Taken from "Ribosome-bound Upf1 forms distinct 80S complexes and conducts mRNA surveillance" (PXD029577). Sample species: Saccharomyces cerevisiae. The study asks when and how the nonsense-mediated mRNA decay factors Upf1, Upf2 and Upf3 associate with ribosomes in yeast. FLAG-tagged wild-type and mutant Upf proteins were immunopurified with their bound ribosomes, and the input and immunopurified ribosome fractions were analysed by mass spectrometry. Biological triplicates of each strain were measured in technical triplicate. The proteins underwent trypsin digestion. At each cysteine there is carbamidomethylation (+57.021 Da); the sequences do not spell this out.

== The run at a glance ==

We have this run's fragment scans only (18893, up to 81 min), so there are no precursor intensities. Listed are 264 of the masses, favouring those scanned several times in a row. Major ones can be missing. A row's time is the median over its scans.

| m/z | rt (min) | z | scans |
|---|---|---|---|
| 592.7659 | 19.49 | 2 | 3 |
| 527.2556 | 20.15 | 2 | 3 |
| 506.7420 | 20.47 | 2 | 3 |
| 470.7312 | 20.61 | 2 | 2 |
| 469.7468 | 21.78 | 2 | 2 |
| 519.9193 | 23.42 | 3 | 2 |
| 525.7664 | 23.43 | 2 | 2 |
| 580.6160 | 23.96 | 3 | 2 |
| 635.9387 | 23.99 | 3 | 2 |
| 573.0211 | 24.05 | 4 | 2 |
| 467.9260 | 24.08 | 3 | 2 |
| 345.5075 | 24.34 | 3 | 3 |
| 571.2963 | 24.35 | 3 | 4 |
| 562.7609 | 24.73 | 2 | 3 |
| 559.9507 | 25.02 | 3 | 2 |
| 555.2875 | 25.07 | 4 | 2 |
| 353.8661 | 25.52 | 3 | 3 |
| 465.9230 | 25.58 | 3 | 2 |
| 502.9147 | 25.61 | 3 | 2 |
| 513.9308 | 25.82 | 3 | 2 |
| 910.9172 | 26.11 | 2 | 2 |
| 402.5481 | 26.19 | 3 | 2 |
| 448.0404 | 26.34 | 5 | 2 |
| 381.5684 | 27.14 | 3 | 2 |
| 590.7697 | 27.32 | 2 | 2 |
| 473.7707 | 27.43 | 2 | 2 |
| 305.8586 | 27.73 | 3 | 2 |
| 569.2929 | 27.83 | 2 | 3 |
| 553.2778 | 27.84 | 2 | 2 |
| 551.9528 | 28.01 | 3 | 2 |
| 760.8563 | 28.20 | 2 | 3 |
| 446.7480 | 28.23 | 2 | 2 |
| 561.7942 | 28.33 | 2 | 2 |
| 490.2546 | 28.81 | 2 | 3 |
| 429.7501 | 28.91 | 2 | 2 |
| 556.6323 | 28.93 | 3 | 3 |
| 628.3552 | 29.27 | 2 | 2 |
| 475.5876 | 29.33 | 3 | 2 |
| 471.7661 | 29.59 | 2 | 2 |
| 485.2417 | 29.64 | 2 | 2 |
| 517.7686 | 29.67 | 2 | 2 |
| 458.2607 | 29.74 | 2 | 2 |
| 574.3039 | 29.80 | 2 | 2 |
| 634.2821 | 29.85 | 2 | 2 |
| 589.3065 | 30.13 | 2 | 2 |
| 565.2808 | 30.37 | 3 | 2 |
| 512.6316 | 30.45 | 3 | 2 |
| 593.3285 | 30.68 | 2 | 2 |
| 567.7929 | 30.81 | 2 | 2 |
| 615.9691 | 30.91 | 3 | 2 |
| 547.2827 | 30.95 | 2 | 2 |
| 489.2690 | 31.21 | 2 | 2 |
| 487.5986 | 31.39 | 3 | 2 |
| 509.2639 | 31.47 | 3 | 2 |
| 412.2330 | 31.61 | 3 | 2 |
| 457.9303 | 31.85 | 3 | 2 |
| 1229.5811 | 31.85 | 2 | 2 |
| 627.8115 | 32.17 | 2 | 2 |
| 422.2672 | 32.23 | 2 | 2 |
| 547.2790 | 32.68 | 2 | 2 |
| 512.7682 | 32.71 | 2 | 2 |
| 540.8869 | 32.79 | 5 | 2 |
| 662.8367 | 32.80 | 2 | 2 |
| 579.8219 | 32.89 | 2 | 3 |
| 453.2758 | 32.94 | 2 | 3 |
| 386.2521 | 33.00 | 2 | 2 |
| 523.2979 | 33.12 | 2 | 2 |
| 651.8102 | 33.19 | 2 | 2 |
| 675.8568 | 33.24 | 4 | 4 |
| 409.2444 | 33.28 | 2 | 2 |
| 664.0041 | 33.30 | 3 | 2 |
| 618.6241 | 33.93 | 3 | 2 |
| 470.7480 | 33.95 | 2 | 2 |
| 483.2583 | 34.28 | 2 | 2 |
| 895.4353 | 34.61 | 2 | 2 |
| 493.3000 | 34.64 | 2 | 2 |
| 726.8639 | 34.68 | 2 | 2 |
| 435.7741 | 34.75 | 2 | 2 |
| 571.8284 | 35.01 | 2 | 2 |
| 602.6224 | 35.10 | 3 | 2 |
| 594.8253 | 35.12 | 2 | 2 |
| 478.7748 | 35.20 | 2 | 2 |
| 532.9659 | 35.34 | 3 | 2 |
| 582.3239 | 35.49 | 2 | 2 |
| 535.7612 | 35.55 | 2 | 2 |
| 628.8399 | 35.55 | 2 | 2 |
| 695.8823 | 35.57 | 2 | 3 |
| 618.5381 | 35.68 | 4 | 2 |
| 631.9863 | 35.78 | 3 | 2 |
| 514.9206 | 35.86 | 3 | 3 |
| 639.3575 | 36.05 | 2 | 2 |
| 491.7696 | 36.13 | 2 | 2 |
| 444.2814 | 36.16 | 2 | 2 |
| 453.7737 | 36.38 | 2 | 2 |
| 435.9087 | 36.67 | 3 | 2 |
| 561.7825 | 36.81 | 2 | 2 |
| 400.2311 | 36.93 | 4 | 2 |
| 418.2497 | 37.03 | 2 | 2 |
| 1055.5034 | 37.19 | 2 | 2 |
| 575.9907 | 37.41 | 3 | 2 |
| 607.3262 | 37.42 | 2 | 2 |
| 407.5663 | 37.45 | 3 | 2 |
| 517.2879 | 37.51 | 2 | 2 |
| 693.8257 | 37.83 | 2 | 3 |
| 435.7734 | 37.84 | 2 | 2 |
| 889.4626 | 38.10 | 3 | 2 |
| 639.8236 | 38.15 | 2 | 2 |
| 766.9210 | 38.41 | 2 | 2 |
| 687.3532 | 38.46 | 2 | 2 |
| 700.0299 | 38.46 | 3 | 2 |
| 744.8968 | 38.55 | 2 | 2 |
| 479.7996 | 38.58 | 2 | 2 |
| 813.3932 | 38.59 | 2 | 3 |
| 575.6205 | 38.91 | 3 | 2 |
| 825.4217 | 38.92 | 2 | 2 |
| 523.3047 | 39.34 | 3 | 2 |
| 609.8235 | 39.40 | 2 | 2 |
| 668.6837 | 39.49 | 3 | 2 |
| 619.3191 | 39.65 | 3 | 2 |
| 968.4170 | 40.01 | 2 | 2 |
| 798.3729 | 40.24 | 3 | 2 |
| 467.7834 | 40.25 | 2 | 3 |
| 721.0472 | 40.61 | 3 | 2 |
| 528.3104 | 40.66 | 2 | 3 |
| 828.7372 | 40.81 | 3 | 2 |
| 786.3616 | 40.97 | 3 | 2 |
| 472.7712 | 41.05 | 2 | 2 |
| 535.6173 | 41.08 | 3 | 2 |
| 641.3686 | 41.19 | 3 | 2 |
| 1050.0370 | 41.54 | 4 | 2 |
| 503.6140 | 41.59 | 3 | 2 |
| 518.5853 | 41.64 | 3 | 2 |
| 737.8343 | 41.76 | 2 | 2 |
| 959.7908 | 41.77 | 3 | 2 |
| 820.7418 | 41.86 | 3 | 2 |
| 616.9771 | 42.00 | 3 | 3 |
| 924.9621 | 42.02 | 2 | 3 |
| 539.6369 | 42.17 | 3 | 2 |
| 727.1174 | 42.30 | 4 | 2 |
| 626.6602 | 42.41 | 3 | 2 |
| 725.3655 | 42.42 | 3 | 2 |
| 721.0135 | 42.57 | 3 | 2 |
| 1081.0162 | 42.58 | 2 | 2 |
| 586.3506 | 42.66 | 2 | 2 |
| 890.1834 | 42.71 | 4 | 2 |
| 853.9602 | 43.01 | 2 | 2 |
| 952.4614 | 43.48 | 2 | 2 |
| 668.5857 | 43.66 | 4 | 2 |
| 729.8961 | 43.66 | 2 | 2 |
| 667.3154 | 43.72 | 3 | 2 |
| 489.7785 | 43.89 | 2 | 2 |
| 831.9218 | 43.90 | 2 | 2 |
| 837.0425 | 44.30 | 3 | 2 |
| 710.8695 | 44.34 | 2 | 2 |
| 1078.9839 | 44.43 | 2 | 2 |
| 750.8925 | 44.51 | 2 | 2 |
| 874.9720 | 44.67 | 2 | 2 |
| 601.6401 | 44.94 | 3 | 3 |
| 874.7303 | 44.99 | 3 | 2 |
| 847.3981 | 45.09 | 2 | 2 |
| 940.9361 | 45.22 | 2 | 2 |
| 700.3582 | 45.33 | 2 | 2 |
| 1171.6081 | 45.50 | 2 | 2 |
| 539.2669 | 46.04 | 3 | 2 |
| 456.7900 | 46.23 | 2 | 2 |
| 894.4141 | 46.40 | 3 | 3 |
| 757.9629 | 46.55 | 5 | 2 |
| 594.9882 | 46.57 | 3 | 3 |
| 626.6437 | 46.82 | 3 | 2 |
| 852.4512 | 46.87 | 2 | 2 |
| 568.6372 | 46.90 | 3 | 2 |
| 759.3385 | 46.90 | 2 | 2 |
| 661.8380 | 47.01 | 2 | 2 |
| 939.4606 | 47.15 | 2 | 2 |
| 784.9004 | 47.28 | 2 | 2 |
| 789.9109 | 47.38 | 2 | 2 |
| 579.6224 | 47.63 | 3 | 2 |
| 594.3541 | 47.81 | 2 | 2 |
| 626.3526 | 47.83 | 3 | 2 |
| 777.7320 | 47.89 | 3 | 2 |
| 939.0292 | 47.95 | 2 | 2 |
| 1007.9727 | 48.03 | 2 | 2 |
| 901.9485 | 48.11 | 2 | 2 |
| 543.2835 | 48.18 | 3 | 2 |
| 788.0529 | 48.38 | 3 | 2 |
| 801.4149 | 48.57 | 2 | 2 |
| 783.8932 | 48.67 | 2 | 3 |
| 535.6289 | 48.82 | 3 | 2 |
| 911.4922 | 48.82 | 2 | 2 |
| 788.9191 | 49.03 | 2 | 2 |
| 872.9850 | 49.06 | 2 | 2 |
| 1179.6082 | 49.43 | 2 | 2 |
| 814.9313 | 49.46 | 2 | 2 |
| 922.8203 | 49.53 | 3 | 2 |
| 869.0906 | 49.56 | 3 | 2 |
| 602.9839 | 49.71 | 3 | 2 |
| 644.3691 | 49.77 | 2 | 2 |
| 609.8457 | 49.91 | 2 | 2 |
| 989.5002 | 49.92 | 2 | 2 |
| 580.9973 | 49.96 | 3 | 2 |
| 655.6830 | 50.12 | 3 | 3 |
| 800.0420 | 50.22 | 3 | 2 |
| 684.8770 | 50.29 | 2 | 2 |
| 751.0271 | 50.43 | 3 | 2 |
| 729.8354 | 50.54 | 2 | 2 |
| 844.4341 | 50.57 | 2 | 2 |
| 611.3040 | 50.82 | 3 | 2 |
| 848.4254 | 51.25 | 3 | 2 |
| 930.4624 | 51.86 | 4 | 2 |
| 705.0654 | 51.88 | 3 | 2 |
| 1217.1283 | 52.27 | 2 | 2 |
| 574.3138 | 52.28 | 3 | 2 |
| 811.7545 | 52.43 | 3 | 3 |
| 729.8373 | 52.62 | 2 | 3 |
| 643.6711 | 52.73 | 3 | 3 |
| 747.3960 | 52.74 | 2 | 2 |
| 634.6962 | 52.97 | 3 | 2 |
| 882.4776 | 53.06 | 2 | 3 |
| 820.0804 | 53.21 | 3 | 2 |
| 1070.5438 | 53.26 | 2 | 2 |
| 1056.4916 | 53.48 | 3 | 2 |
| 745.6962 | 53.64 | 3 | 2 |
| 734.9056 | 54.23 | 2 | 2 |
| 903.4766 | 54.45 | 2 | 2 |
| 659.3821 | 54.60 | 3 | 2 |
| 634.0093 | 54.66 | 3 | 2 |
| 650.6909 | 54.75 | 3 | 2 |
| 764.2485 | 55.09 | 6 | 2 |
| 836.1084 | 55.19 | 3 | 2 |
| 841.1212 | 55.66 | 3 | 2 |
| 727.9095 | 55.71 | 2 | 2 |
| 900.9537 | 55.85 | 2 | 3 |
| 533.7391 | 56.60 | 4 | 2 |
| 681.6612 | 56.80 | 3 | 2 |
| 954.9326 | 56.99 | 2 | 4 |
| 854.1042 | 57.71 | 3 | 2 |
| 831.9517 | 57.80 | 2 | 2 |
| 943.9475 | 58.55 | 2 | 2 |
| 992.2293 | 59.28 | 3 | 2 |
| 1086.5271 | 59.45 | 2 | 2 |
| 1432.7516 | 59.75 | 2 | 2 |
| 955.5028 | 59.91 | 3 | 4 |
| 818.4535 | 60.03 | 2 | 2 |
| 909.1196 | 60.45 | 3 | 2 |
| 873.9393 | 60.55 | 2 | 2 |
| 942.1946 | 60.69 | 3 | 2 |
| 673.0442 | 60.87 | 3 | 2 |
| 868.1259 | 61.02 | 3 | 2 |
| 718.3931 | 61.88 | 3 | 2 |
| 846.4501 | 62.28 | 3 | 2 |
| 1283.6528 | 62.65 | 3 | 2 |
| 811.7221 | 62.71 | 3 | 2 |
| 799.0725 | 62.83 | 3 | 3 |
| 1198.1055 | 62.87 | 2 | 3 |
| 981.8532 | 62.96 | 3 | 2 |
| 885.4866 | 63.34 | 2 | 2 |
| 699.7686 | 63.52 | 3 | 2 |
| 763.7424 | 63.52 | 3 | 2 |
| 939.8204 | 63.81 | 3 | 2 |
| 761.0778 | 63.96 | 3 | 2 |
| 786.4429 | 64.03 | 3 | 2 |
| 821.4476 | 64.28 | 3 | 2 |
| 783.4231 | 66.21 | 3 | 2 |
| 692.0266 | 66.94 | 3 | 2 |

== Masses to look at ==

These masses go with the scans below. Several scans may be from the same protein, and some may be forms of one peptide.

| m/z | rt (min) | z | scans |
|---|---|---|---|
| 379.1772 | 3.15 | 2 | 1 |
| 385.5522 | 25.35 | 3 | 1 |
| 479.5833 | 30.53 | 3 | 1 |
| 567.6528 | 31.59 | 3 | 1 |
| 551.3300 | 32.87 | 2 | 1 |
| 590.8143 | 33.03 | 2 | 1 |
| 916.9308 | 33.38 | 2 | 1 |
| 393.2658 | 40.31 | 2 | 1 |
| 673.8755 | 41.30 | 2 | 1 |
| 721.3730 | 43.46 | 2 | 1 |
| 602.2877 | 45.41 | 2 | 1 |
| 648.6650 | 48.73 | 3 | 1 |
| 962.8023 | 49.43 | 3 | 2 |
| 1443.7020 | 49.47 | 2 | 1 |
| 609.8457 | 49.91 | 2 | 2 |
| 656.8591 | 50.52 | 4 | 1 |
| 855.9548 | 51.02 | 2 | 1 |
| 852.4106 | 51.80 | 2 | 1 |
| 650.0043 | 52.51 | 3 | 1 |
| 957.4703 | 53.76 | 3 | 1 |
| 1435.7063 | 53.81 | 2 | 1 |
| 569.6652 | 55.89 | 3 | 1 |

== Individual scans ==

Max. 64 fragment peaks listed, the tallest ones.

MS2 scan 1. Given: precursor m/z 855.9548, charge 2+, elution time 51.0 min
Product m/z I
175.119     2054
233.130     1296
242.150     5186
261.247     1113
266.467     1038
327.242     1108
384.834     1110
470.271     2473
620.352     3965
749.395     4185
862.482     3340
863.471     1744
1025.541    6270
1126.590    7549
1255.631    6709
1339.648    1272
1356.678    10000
Shortlist:
- AGLLTETYLEAQFVR (secure, 99%)
From: DNA replication licensing factor MCM7 (MCM7, P38132)
What each peak is:
175.119  y1
242.150  b3
620.352  y5
749.395  y6
862.482  y7
1025.541  y8
1126.590  y9
1255.631  y10
1339.648  y11-NH3
1356.678  y11

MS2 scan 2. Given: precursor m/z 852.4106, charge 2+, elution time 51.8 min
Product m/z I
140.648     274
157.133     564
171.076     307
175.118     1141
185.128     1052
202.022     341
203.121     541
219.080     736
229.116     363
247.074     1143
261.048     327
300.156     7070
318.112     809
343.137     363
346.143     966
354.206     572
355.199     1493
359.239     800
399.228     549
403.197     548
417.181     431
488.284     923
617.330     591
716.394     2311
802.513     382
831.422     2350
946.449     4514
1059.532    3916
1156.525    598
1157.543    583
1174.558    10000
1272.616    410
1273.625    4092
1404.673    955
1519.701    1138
Shortlist:
- LADMVDIDDVEEALR (secure, 99%)
From: DNA replication licensing factor MCM7 (MCM7, P38132)
What each peak is:
157.133  a2
175.118  y1
185.128  b2
219.080  int DM-CO
247.074  int DM
300.156  b3
318.112  int ADM
346.143  int DMV
359.239  y3
417.181  int ADMV
488.284  y4
617.330  y5
716.394  y6
831.422  y7
946.449  y8
1059.532  y9
1157.543  y10-NH3
1174.558  y10
1273.625  y11
1404.673  y12
1519.701  y13

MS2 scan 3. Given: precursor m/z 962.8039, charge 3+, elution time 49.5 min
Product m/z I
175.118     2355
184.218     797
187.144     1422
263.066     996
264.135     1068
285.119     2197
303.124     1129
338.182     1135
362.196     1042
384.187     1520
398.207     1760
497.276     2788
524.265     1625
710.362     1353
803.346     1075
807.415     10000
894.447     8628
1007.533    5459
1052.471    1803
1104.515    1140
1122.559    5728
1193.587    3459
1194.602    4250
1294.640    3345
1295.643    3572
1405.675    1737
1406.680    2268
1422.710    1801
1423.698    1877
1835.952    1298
Shortlist:
- ISNTVQFM[+15.9949]DPTTLQTADLSPSVYWR (probable, 90%)
From: 60S ribosomal export protein NMD3 (NMD3, P38861)
What each peak is:
175.118  y1
398.207  b4-H2O
497.276  b5-H2O
524.265  y3
710.362  y5
807.415  y6
894.447  y7
1007.533  y8
1052.471  b9
1122.559  y9
1193.587  y10
1294.640  y11
1295.643  y11 iso1
1405.675  y12-NH3
1406.680  y12-NH3 iso1
1422.710  y12

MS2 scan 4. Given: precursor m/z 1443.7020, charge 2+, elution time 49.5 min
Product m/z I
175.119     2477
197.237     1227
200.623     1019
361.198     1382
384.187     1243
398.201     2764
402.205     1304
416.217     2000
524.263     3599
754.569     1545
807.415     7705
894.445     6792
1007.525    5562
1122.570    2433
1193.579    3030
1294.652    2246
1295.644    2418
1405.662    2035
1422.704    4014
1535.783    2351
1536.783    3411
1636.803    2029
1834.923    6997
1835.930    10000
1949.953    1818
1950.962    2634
Same neutral mass as scan 3, in a different charge state and at about the same time. Recurring here: scan 3's y3, y6, y7, y8, y9, y10, y11 and y12.
Shortlist:
- ISNTVQFM[+15.9949]DPTTLQTADLSPSVYWR (secure, 99%)
From: 60S ribosomal export protein NMD3 (NMD3, P38861)
What each peak is:
175.119  y1
361.198  y2
398.201  b4-H2O
416.217  b4
524.263  y3
807.415  y6
894.445  y7
1007.525  y8
1122.570  y9
1193.579  y10
1294.652  y11
1405.662  y12-NH3
1422.704  y12
1535.783  y13
1536.783  y13 iso1
1636.803  y14
1834.923  y16
1835.930  y16 iso1
1949.953  y17
1950.962  y17 iso1

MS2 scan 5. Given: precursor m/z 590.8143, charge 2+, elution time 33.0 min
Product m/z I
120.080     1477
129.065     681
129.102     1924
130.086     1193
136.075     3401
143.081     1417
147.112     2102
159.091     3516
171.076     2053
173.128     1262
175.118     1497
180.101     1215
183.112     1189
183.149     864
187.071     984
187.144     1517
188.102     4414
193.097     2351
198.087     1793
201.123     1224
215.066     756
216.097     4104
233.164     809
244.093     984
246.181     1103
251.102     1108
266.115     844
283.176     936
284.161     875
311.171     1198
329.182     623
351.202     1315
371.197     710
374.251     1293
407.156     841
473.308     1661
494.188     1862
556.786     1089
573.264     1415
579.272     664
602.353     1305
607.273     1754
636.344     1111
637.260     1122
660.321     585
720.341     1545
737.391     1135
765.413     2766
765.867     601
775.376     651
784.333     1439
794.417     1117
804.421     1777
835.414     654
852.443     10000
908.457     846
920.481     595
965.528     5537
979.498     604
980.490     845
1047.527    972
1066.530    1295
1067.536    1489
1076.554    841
Shortlist:
- NTLSYENIVK (secure, 99%)
From: DNA replication licensing factor MCM7 (MCM7, P38132)
What each peak is:
129.102  y1-H2O
130.086  y1-NH3
136.075  Imm-Y
147.112  y1
173.128  int LS-CO
183.112  int LS-H2O
188.102  a2
198.087  b2-H2O
201.123  int LS
216.097  b2
244.093  int EN
246.181  y2
251.102  int SY
311.171  b3-H2O
329.182  b3
407.156  int YEN
473.308  y4
494.188  int SYEN
579.272  b5
602.353  y5
765.413  y6
835.414  y7-NH3
852.443  y7
965.528  y8

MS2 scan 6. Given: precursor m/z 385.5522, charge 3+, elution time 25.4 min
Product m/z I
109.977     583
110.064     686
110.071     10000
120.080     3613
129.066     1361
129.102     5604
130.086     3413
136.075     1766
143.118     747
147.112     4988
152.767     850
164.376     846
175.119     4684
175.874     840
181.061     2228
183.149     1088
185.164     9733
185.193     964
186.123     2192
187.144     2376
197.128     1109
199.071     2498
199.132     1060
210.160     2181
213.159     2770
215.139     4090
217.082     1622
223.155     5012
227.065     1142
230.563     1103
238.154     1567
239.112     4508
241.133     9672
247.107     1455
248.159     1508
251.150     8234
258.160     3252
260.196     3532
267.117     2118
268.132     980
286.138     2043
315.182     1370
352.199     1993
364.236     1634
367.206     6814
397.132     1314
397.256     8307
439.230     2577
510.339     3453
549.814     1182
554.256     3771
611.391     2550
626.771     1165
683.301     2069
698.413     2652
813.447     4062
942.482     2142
Shortlist:
- VLEDSTIHIK (secure, 99%)
From: Squalene epoxidase ERG1 (ERG1, P32476)
What each peak is:
110.071  Imm-H
129.102  y1-H2O
130.086  y1-NH3
147.112  y1
185.164  a2
199.132  y3²⁺
213.159  b2
260.196  y2
352.199  int TIH
364.236  int IHI
397.256  y3
439.230  b8-H2O²⁺
510.339  y4
611.391  y5
698.413  y6
813.447  y7
942.482  y8

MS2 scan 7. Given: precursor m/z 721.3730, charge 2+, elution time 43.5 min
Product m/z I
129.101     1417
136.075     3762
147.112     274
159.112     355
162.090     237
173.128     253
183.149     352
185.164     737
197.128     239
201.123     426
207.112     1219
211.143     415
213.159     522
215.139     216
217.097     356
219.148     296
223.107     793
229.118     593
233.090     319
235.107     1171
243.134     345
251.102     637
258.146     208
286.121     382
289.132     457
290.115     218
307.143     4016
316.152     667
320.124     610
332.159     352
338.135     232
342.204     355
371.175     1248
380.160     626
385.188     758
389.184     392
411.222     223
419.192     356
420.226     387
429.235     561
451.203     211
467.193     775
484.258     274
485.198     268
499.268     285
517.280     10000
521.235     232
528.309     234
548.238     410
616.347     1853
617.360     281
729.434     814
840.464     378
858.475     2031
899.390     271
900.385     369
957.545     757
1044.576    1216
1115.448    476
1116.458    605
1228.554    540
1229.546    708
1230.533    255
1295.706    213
Shortlist:
- FSYSVEIVPICK (secure, 99%)
From: 60S ribosomal export protein NMD3 (NMD3, P38861)
What each peak is:
129.101  y1-H2O
136.075  Imm-Y
147.112  y1
183.149  int PI-CO
185.164  int IV-CO
197.128  int VP
201.123  int VE-CO
207.112  a2
211.143  int PI
213.159  int IV
215.139  int EI-CO
217.097  b2-H2O
223.107  int SY-CO
229.118  int VE
233.090  int SY-H2O
235.107  b2
243.134  int EI
251.102  int SY
289.132  y2-H2O
290.115  y2-NH3
307.143  y2
316.152  int SVE
320.124  int SYS-H2O
338.135  int SYS
342.204  int VEI
371.175  int PIC
380.160  b3-H2O
420.226  y3
429.235  int SVEI
467.193  b4-H2O
485.198  b4
499.268  y4-H2O
517.280  y4
616.347  y5
729.434  y6
840.464  y7-H2O
858.475  y7
957.545  y8
1044.576  y9

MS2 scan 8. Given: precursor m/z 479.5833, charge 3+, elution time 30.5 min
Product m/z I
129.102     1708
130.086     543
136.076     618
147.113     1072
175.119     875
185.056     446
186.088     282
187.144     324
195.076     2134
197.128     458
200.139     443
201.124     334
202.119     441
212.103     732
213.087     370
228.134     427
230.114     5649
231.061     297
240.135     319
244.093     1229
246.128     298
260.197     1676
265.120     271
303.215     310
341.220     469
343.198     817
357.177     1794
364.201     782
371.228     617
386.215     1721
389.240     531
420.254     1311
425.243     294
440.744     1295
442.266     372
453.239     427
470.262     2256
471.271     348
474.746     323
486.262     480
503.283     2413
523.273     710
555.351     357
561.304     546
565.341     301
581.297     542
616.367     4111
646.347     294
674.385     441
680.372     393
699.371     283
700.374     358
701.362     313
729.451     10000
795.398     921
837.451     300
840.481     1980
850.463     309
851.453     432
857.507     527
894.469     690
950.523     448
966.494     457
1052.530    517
Shortlist:
- LDGVSAVDDVYKR (probable, 90%)
From: mRNA cleavage and polyadenylation factor CLP1 (CLP1, Q08685)
What each peak is:
136.076  Imm-Y
175.119  y1
201.124  a2
303.215  y2
474.746  y8-NH3²⁺
565.341  y4
680.372  y5
795.398  y6
894.469  y7
1052.530  y9
Further peaks fit a co-eluting peptide: TQLLNEIK (2+, m/z 479.78): y1 147.113, b2 230.114, y2 260.197, b3 343.198, y3 389.240, y4 503.283, y5 616.367, b6 699.371, y6 729.451, y7 857.507

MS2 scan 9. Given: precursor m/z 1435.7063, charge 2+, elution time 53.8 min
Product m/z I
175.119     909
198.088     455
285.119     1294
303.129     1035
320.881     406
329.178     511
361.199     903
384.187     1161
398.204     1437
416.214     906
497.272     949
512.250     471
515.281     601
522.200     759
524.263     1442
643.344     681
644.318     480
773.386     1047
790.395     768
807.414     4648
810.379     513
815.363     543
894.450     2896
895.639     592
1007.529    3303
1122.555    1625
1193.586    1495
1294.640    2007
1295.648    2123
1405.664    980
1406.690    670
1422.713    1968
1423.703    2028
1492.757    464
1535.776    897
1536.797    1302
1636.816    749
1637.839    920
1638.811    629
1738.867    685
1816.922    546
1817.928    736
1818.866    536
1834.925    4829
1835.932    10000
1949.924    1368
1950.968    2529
Relative to scan 4, this peptide measures about 15.99 Da lighter. Shared peaks include scan 4's y9, y10, y11, y12, y13, y14, y16 and y17.
Shortlist:
- ISNTVQFMDPTTLQTADLSPSVYWR (secure, 99%)
From: 60S ribosomal export protein NMD3 (NMD3, P38861)
What each peak is:
175.119  y1
285.119  int SNT-H2O
303.129  int SNT
361.199  y2
398.204  b4-H2O
416.214  b4
497.272  b5-H2O
515.281  b5
522.200  int QFMD
524.263  y3
643.344  b6
773.386  b7-NH3
790.395  b7
807.414  y6
894.450  y7
1007.529  y8
1122.555  y9
1193.586  y10
1294.640  y11
1295.648  y11 iso1
1405.664  y12-NH3
1422.713  y12
1535.776  y13
1636.816  y14
1816.922  y16-H2O
1817.928  y16-NH3
1834.925  y16
1835.932  y16 iso1
1949.924  y17

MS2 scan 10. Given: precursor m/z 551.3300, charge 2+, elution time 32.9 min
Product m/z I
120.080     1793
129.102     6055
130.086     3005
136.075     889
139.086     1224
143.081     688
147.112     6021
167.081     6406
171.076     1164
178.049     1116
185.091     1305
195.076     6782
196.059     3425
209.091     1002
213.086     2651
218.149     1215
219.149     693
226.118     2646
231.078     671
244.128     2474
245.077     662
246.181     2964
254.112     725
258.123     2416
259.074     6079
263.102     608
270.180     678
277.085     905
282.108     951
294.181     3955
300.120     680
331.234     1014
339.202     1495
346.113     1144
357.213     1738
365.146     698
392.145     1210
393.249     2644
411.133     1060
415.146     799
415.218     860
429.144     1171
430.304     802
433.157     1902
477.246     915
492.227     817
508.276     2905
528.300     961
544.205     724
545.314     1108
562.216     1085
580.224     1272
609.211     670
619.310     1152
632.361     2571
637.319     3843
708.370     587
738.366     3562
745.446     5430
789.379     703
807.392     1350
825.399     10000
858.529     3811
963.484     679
Shortlist:
- DKILSDVLAK (secure, 99%)
From: Elongator complex protein 6 (ELP6, Q04868)
What each peak is:
129.102  y1-H2O
130.086  y1-NH3
147.112  y1
218.149  y2
226.118  b2-H2O
244.128  b2
331.234  y3
339.202  b3-H2O
357.213  b3
415.218  int LSDV
430.304  y4
528.300  y5-NH3
632.361  y6
745.446  y7
858.529  y8

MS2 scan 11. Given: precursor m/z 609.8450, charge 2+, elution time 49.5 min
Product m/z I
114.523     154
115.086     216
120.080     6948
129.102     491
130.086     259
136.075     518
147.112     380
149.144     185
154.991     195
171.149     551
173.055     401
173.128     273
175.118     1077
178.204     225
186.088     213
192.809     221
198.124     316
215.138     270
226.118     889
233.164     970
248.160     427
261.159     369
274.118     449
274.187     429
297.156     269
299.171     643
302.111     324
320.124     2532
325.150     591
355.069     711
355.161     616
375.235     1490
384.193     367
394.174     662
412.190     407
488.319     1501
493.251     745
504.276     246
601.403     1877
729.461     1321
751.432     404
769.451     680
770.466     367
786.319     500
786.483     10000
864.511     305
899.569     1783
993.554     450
Shortlist:
- GDFLGQLITVR (secure, 99%)
From: DNA replication licensing factor MCM7 (MCM7, P38132)
What each peak is:
120.080  Imm-F
173.055  b2
175.118  y1
186.088  int GQ
215.138  int IT
233.164  int FL-CO
261.159  int FL
274.187  y2
299.171  int LGQ
302.111  b3-H2O
320.124  b3
375.235  y3
488.319  y4
601.403  y5
729.461  y6
769.451  y7-NH3
786.483  y7
899.569  y8

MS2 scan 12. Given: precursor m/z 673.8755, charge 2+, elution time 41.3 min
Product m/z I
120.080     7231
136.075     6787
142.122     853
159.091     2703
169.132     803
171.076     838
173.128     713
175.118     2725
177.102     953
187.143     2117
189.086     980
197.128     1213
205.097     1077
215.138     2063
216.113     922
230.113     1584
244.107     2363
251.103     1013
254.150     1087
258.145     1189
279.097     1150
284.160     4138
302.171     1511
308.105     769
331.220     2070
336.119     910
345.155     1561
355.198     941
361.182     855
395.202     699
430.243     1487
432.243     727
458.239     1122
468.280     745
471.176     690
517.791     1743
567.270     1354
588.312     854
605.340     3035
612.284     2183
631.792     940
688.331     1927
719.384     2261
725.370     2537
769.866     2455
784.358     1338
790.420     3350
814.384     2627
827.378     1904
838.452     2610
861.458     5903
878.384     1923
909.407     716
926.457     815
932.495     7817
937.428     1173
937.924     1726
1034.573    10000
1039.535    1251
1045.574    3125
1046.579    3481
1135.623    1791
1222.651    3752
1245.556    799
Shortlist:
- TSILAAANPLYGR (secure, 99%)
From: DNA replication licensing factor MCM7 (MCM7, P38132)
What each peak is:
136.075  Imm-Y
171.076  b2-H2O
175.118  y1
189.086  b2
284.160  b3-H2O
302.171  b3
395.202  y3
458.239  y9-NH3²⁺
468.280  b5-H2O
588.312  y5-NH3
605.340  y5
719.384  y6
790.420  y7
861.458  y8
932.495  y9
1045.574  y10
1046.579  y10 iso1

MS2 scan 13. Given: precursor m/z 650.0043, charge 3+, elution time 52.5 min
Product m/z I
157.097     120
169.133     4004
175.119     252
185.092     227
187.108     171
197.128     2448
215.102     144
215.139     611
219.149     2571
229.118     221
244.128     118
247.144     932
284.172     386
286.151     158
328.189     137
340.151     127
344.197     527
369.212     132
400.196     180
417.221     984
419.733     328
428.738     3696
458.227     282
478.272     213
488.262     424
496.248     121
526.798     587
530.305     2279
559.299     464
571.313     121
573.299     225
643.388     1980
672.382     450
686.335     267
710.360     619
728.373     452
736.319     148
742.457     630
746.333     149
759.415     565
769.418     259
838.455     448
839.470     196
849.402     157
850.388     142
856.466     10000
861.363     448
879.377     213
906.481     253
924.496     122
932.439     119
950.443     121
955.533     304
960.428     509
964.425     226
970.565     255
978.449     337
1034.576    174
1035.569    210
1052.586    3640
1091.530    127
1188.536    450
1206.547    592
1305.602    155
Shortlist:
- EIDYKDDVLDVILNQR (secure, 99%)
From: DNA replication licensing factor MCM7 (MCM7, P38132)
What each peak is:
175.119  y1
215.139  a2
286.151  y2-NH3
328.189  int DVL
340.151  b3-H2O
400.196  y3-NH3
417.221  y3
458.227  int KDDV
530.305  y4
643.388  y5
742.457  y6
746.333  b6-H2O
839.470  y7-H2O
861.363  b7-H2O
879.377  b7
950.443  a8
960.428  b8-H2O
970.565  y8
978.449  b8
1091.530  b9
1188.536  b10-H2O
1206.547  b10
1305.602  b11

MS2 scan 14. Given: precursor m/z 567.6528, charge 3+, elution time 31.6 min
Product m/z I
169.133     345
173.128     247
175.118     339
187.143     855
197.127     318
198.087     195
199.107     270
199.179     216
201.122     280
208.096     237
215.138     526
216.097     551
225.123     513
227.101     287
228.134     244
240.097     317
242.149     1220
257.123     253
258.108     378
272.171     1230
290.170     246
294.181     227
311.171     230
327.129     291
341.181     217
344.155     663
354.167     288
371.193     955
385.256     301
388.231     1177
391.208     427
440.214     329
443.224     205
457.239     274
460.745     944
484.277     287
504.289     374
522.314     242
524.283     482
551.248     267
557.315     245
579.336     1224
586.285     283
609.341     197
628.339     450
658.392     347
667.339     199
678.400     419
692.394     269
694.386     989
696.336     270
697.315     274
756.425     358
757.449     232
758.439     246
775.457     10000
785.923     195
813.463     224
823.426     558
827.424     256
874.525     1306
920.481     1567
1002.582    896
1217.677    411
Shortlist:
- IQELSQQVPVGHIPR (secure, 99%)
From: DNA replication licensing factor MCM7 (MCM7, P38132)
What each peak is:
169.133  int VP-CO
173.128  int LS-CO
175.118  y1
197.127  int VP
198.087  int SQ-H2O
201.122  int LS
216.097  int SQ
225.123  b2-NH3
228.134  int QV
240.097  int QE-H2O
242.149  b2
257.123  int QQ
258.108  int QE
272.171  y2
290.170  y5²⁺
344.155  int SQQ
354.167  b3-NH3
371.193  b3
385.256  y3
388.231  y7²⁺
391.208  int PVGH
443.224  int SQQV
457.239  int LSQQ
484.277  b4
504.289  int PVGHI
522.314  y4
557.315  y10-NH3²⁺
579.336  y5
609.341  y11²⁺
678.400  y6
775.457  y7
785.923  y14-NH3²⁺
827.424  b7
874.525  y8
1002.582  y9
1217.677  y11

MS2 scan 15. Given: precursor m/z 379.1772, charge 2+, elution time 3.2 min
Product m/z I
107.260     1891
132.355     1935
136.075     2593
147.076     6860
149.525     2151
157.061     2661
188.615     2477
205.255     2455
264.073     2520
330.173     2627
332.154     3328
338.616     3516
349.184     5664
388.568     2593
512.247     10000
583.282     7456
Shortlist:
- SSAYSSR (secure, 99%)
From: Large ribosomal subunit protein uL18 (RPL5, P26321)
What each peak is:
136.075  Imm-Y
147.076  a2
157.061  b2-H2O
332.154  y3-NH3
349.184  y3
512.247  y4
583.282  y5

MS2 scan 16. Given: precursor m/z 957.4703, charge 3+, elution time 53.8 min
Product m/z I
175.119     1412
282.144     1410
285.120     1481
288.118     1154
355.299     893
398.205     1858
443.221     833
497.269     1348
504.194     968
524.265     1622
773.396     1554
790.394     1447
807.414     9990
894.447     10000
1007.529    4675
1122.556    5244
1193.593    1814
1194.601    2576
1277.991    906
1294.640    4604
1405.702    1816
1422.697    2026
Same neutral mass as scan 9, in a different charge state and at about the same time. Recurring here: that scan's y3, y6, y7, y8, y9, y10, y11 and y12.
Shortlist:
- ISNTVQFMDPTTLQTADLSPSVYWR (probable, 90%)
From: 60S ribosomal export protein NMD3 (NMD3, P38861)
What each peak is:
175.119  y1
288.118  int TAD
398.205  b4-H2O
443.221  int NTVQ
497.269  b5-H2O
524.265  y3
807.414  y6
894.447  y7
1007.529  y8
1122.556  y9
1193.593  y10
1194.601  y10 iso1
1294.640  y11
1422.697  y12

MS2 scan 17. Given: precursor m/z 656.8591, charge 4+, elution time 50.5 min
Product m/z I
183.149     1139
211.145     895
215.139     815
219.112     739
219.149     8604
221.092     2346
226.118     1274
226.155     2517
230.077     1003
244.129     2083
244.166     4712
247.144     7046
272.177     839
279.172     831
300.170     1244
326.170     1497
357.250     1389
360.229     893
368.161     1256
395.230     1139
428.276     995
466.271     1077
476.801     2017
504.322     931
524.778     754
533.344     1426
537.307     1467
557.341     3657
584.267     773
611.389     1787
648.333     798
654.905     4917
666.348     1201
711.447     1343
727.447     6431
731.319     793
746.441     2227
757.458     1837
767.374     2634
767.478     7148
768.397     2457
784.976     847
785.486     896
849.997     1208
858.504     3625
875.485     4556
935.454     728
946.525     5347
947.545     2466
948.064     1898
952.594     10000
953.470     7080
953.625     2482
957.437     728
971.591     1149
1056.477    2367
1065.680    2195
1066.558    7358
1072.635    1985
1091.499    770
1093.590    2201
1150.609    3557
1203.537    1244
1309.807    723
Shortlist:
- GGDCVNKPVEFLSGVLPKPLQLTR (probable, 90%)
From: Squalene epoxidase ERG1 (ERG1, P32476)
What each peak is:
226.118  int SGV-H2O
230.077  b3
244.129  int SGV
326.170  int PVE
428.276  y7²⁺
476.801  y8²⁺
533.344  y9²⁺
611.389  y11²⁺
654.905  y12²⁺
711.447  y13²⁺
727.447  y6
731.319  b7
784.976  y14²⁺
875.485  parent³⁺
952.594  y8
1056.477  b10
1065.680  y9
1203.537  b11
Further peaks fit a co-eluting peptide: NDPSGILYSSGIPLPIATR (3+, m/z 657.69): y5 557.341, b6 584.267, y7 767.478, b11 1091.499

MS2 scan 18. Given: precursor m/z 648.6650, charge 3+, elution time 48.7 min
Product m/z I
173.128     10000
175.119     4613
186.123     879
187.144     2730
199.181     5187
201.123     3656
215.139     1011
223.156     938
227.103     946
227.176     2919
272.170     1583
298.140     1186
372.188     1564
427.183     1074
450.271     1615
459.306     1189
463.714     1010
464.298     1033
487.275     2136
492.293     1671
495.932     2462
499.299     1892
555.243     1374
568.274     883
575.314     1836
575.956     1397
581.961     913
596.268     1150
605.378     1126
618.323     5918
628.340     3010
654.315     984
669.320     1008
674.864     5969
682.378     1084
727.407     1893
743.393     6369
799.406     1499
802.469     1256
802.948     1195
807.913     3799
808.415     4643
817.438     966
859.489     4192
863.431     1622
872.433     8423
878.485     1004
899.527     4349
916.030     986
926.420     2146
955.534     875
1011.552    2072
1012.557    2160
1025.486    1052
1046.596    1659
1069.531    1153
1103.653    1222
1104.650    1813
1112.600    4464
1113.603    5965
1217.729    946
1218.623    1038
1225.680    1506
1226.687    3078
Shortlist:
- SLEEHIFDRLETLADR (secure, 99%)
From: Probable alpha-1,6-mannosyltransferase MNN10 (MNN10, P50108)
What each peak is:
173.128  a2
175.119  y1
201.123  b2
487.275  y8²⁺
568.274  a5
575.314  y5
581.961  y14³⁺
596.268  b5
618.323  y10²⁺
674.864  y11²⁺
743.393  y12²⁺
799.406  y13-NH3²⁺
807.913  y13²⁺
808.415  y13²⁺ iso1
817.438  y7
863.431  y14-H2O²⁺
872.433  y14²⁺
955.534  y8-H2O

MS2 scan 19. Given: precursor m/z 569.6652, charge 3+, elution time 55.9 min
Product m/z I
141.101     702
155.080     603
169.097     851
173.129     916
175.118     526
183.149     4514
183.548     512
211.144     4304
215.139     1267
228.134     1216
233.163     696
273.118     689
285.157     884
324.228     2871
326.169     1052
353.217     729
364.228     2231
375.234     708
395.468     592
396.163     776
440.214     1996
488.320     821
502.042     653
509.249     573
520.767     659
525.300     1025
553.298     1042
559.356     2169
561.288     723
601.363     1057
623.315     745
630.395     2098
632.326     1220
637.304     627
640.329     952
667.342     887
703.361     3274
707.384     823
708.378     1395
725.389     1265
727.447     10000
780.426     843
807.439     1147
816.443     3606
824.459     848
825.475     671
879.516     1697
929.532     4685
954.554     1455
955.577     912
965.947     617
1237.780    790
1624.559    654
Shortlist:
- LSPLDNINLPAALLSR (secure, 98%)
From: DNA replication licensing factor MCM7 (MCM7, P38132)
What each peak is:
173.129  a2
175.118  y1
326.169  int PLD
353.217  int LPAA
364.228  y7²⁺
375.234  y3
440.214  int PLDN
488.320  y4
553.298  int PLDNI
559.356  y5
630.395  y6
640.329  b6
667.342  int PLDNIN
727.447  y7

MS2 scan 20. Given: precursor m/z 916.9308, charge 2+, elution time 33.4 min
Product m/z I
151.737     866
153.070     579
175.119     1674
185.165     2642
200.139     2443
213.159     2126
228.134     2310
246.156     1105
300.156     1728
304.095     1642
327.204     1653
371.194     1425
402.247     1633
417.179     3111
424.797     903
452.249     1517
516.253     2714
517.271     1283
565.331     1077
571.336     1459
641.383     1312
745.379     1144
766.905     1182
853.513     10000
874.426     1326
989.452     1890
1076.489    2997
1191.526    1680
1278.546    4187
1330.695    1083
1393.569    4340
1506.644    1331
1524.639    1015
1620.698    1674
Shortlist:
- VLNLDSDSDEVEDVQR (secure, 99%)
From: Serine/threonine-protein kinase KIC1 (KIC1, P38692)
What each peak is:
175.119  y1
185.165  a2
200.139  int LN-CO
213.159  b2
228.134  int LN
327.204  b3
402.247  y3
517.271  y4
745.379  y6
874.426  y7
989.452  y8
1076.489  y9
1191.526  y10
1278.546  y11
1393.569  y12
1506.644  y13
1620.698  y14

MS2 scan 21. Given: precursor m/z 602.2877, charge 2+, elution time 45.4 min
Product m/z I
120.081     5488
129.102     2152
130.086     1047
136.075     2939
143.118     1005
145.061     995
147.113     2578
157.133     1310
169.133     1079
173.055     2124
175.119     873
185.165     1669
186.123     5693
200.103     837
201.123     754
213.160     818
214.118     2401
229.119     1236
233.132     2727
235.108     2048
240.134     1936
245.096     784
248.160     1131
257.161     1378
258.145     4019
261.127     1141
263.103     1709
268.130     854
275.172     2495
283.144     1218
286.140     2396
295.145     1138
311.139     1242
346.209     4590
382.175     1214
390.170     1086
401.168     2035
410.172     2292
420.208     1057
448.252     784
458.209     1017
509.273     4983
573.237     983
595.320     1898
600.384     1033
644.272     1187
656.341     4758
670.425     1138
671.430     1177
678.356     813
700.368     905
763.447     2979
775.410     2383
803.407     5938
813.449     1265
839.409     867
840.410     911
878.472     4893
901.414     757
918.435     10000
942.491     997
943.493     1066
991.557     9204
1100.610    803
Shortlist:
- DGLDFFYAQK (secure, 99%)
From: 60S ribosomal export protein NMD3 (NMD3, P38861)
What each peak is:
120.081  Imm-F
129.102  y1-H2O
130.086  y1-NH3
136.075  Imm-Y
145.061  a2
147.113  y1
173.055  b2
200.103  int AQ
201.123  int LD-CO
229.119  int LD
235.108  int YA
257.161  y2-H2O
258.145  a3
263.103  int DF
268.130  b3-H2O
275.172  y2
283.144  int FY-CO
286.140  b3
295.145  int FF
311.139  int FY
346.209  y3
382.175  int FYA
401.168  b4
410.172  int DFF
458.209  int FFY
509.273  y4
573.237  int DFFY
656.341  y5
803.407  y6
901.414  y7-NH3
918.435  y7
Further peaks fit a co-eluting peptide: NVLDYVNVIR (2+, m/z 602.84): y1 175.119, b2 214.118, y5 600.384, y6 763.447, y7 878.472, y8 991.557

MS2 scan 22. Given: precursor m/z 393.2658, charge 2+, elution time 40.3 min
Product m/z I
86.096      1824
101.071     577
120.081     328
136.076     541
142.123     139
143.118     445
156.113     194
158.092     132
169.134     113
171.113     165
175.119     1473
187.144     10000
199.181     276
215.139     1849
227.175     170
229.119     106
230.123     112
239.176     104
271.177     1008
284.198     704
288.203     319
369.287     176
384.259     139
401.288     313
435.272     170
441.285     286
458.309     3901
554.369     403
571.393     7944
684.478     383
Shortlist:
- TLLGIIR (secure, 99%)
From: DNA replication licensing factor MCM7 (MCM7, P38132)
What each peak is:
86.096  Imm-L/I
143.118  int LG-CO
158.092  y1-NH3
171.113  int LG
175.119  y1
187.144  a2
199.181  int LL-CO
215.139  b2
227.175  int LL
271.177  y2-NH3
284.198  int LLG
288.203  y2
384.259  parent-H2O²⁺
401.288  y3
441.285  y4-NH3
458.309  y4
554.369  y5-NH3
571.393  y5
684.478  y6

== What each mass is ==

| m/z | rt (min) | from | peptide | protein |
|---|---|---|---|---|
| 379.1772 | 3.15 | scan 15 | SSAYSSR | RPL5 |
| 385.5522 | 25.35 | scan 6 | VLEDSTIHIK | ERG1 |
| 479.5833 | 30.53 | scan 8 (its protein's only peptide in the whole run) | LDGVSAVDDVYKR | CLP1 (rests on one peptide) |
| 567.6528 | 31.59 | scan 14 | IQELSQQVPVGHIPR | MCM7 |
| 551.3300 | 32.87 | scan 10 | DKILSDVLAK | ELP6 |
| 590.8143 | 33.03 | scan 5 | NTLSYENIVK | MCM7 |
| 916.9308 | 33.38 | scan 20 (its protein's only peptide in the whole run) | VLNLDSDSDEVEDVQR | KIC1 (rests on one peptide) |
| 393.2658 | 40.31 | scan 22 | TLLGIIR | MCM7 |
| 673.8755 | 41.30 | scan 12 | TSILAAANPLYGR | MCM7 |
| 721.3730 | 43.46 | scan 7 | FSYSVEIVPICK | NMD3 |
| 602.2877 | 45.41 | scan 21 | DGLDFFYAQK | NMD3 |
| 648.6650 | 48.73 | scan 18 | SLEEHIFDRLETLADR | MNN10 |
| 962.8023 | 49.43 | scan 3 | ISNTVQFM[+15.9949]DPTTLQTADLSPSVYWR | NMD3 |
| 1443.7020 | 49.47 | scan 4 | ISNTVQFM[+15.9949]DPTTLQTADLSPSVYWR | NMD3 |
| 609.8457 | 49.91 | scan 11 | GDFLGQLITVR | MCM7 |
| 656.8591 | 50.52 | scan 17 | GGDCVNKPVEFLSGVLPKPLQLTR | ERG1 |
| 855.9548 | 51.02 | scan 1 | AGLLTETYLEAQFVR | MCM7 |
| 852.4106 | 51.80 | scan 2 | LADMVDIDDVEEALR | MCM7 |
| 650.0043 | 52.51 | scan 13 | EIDYKDDVLDVILNQR | MCM7 |
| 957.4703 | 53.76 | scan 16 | ISNTVQFMDPTTLQTADLSPSVYWR | NMD3 |
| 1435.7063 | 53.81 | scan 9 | ISNTVQFMDPTTLQTADLSPSVYWR | NMD3 |
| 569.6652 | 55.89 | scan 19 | LSPLDNINLPAALLSR | MCM7 |

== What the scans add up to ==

- Scans 1, 2, 5, 11, 12, 13, 14, 19 and 22: 9 peptides of DNA replication licensing factor MCM7 (MCM7, P38132). These scans cover residues 131-146, 232-242, 315-329, 368-382, 561-573, 578-593, 688-694, 704-718 and 758-767 of its 845 residues.
- Scans 3, 4, 7, 9, 16 and 21: 3 peptides of 60S ribosomal export protein NMD3 (NMD3, P38861). These scans cover residues 195-204, 242-253 and 279-303 of its 518 residues.
- Scans 6 and 17: 2 peptides of Squalene epoxidase ERG1 (ERG1, P32476). These scans cover residues 126-135 and 423-446 of its 496 residues.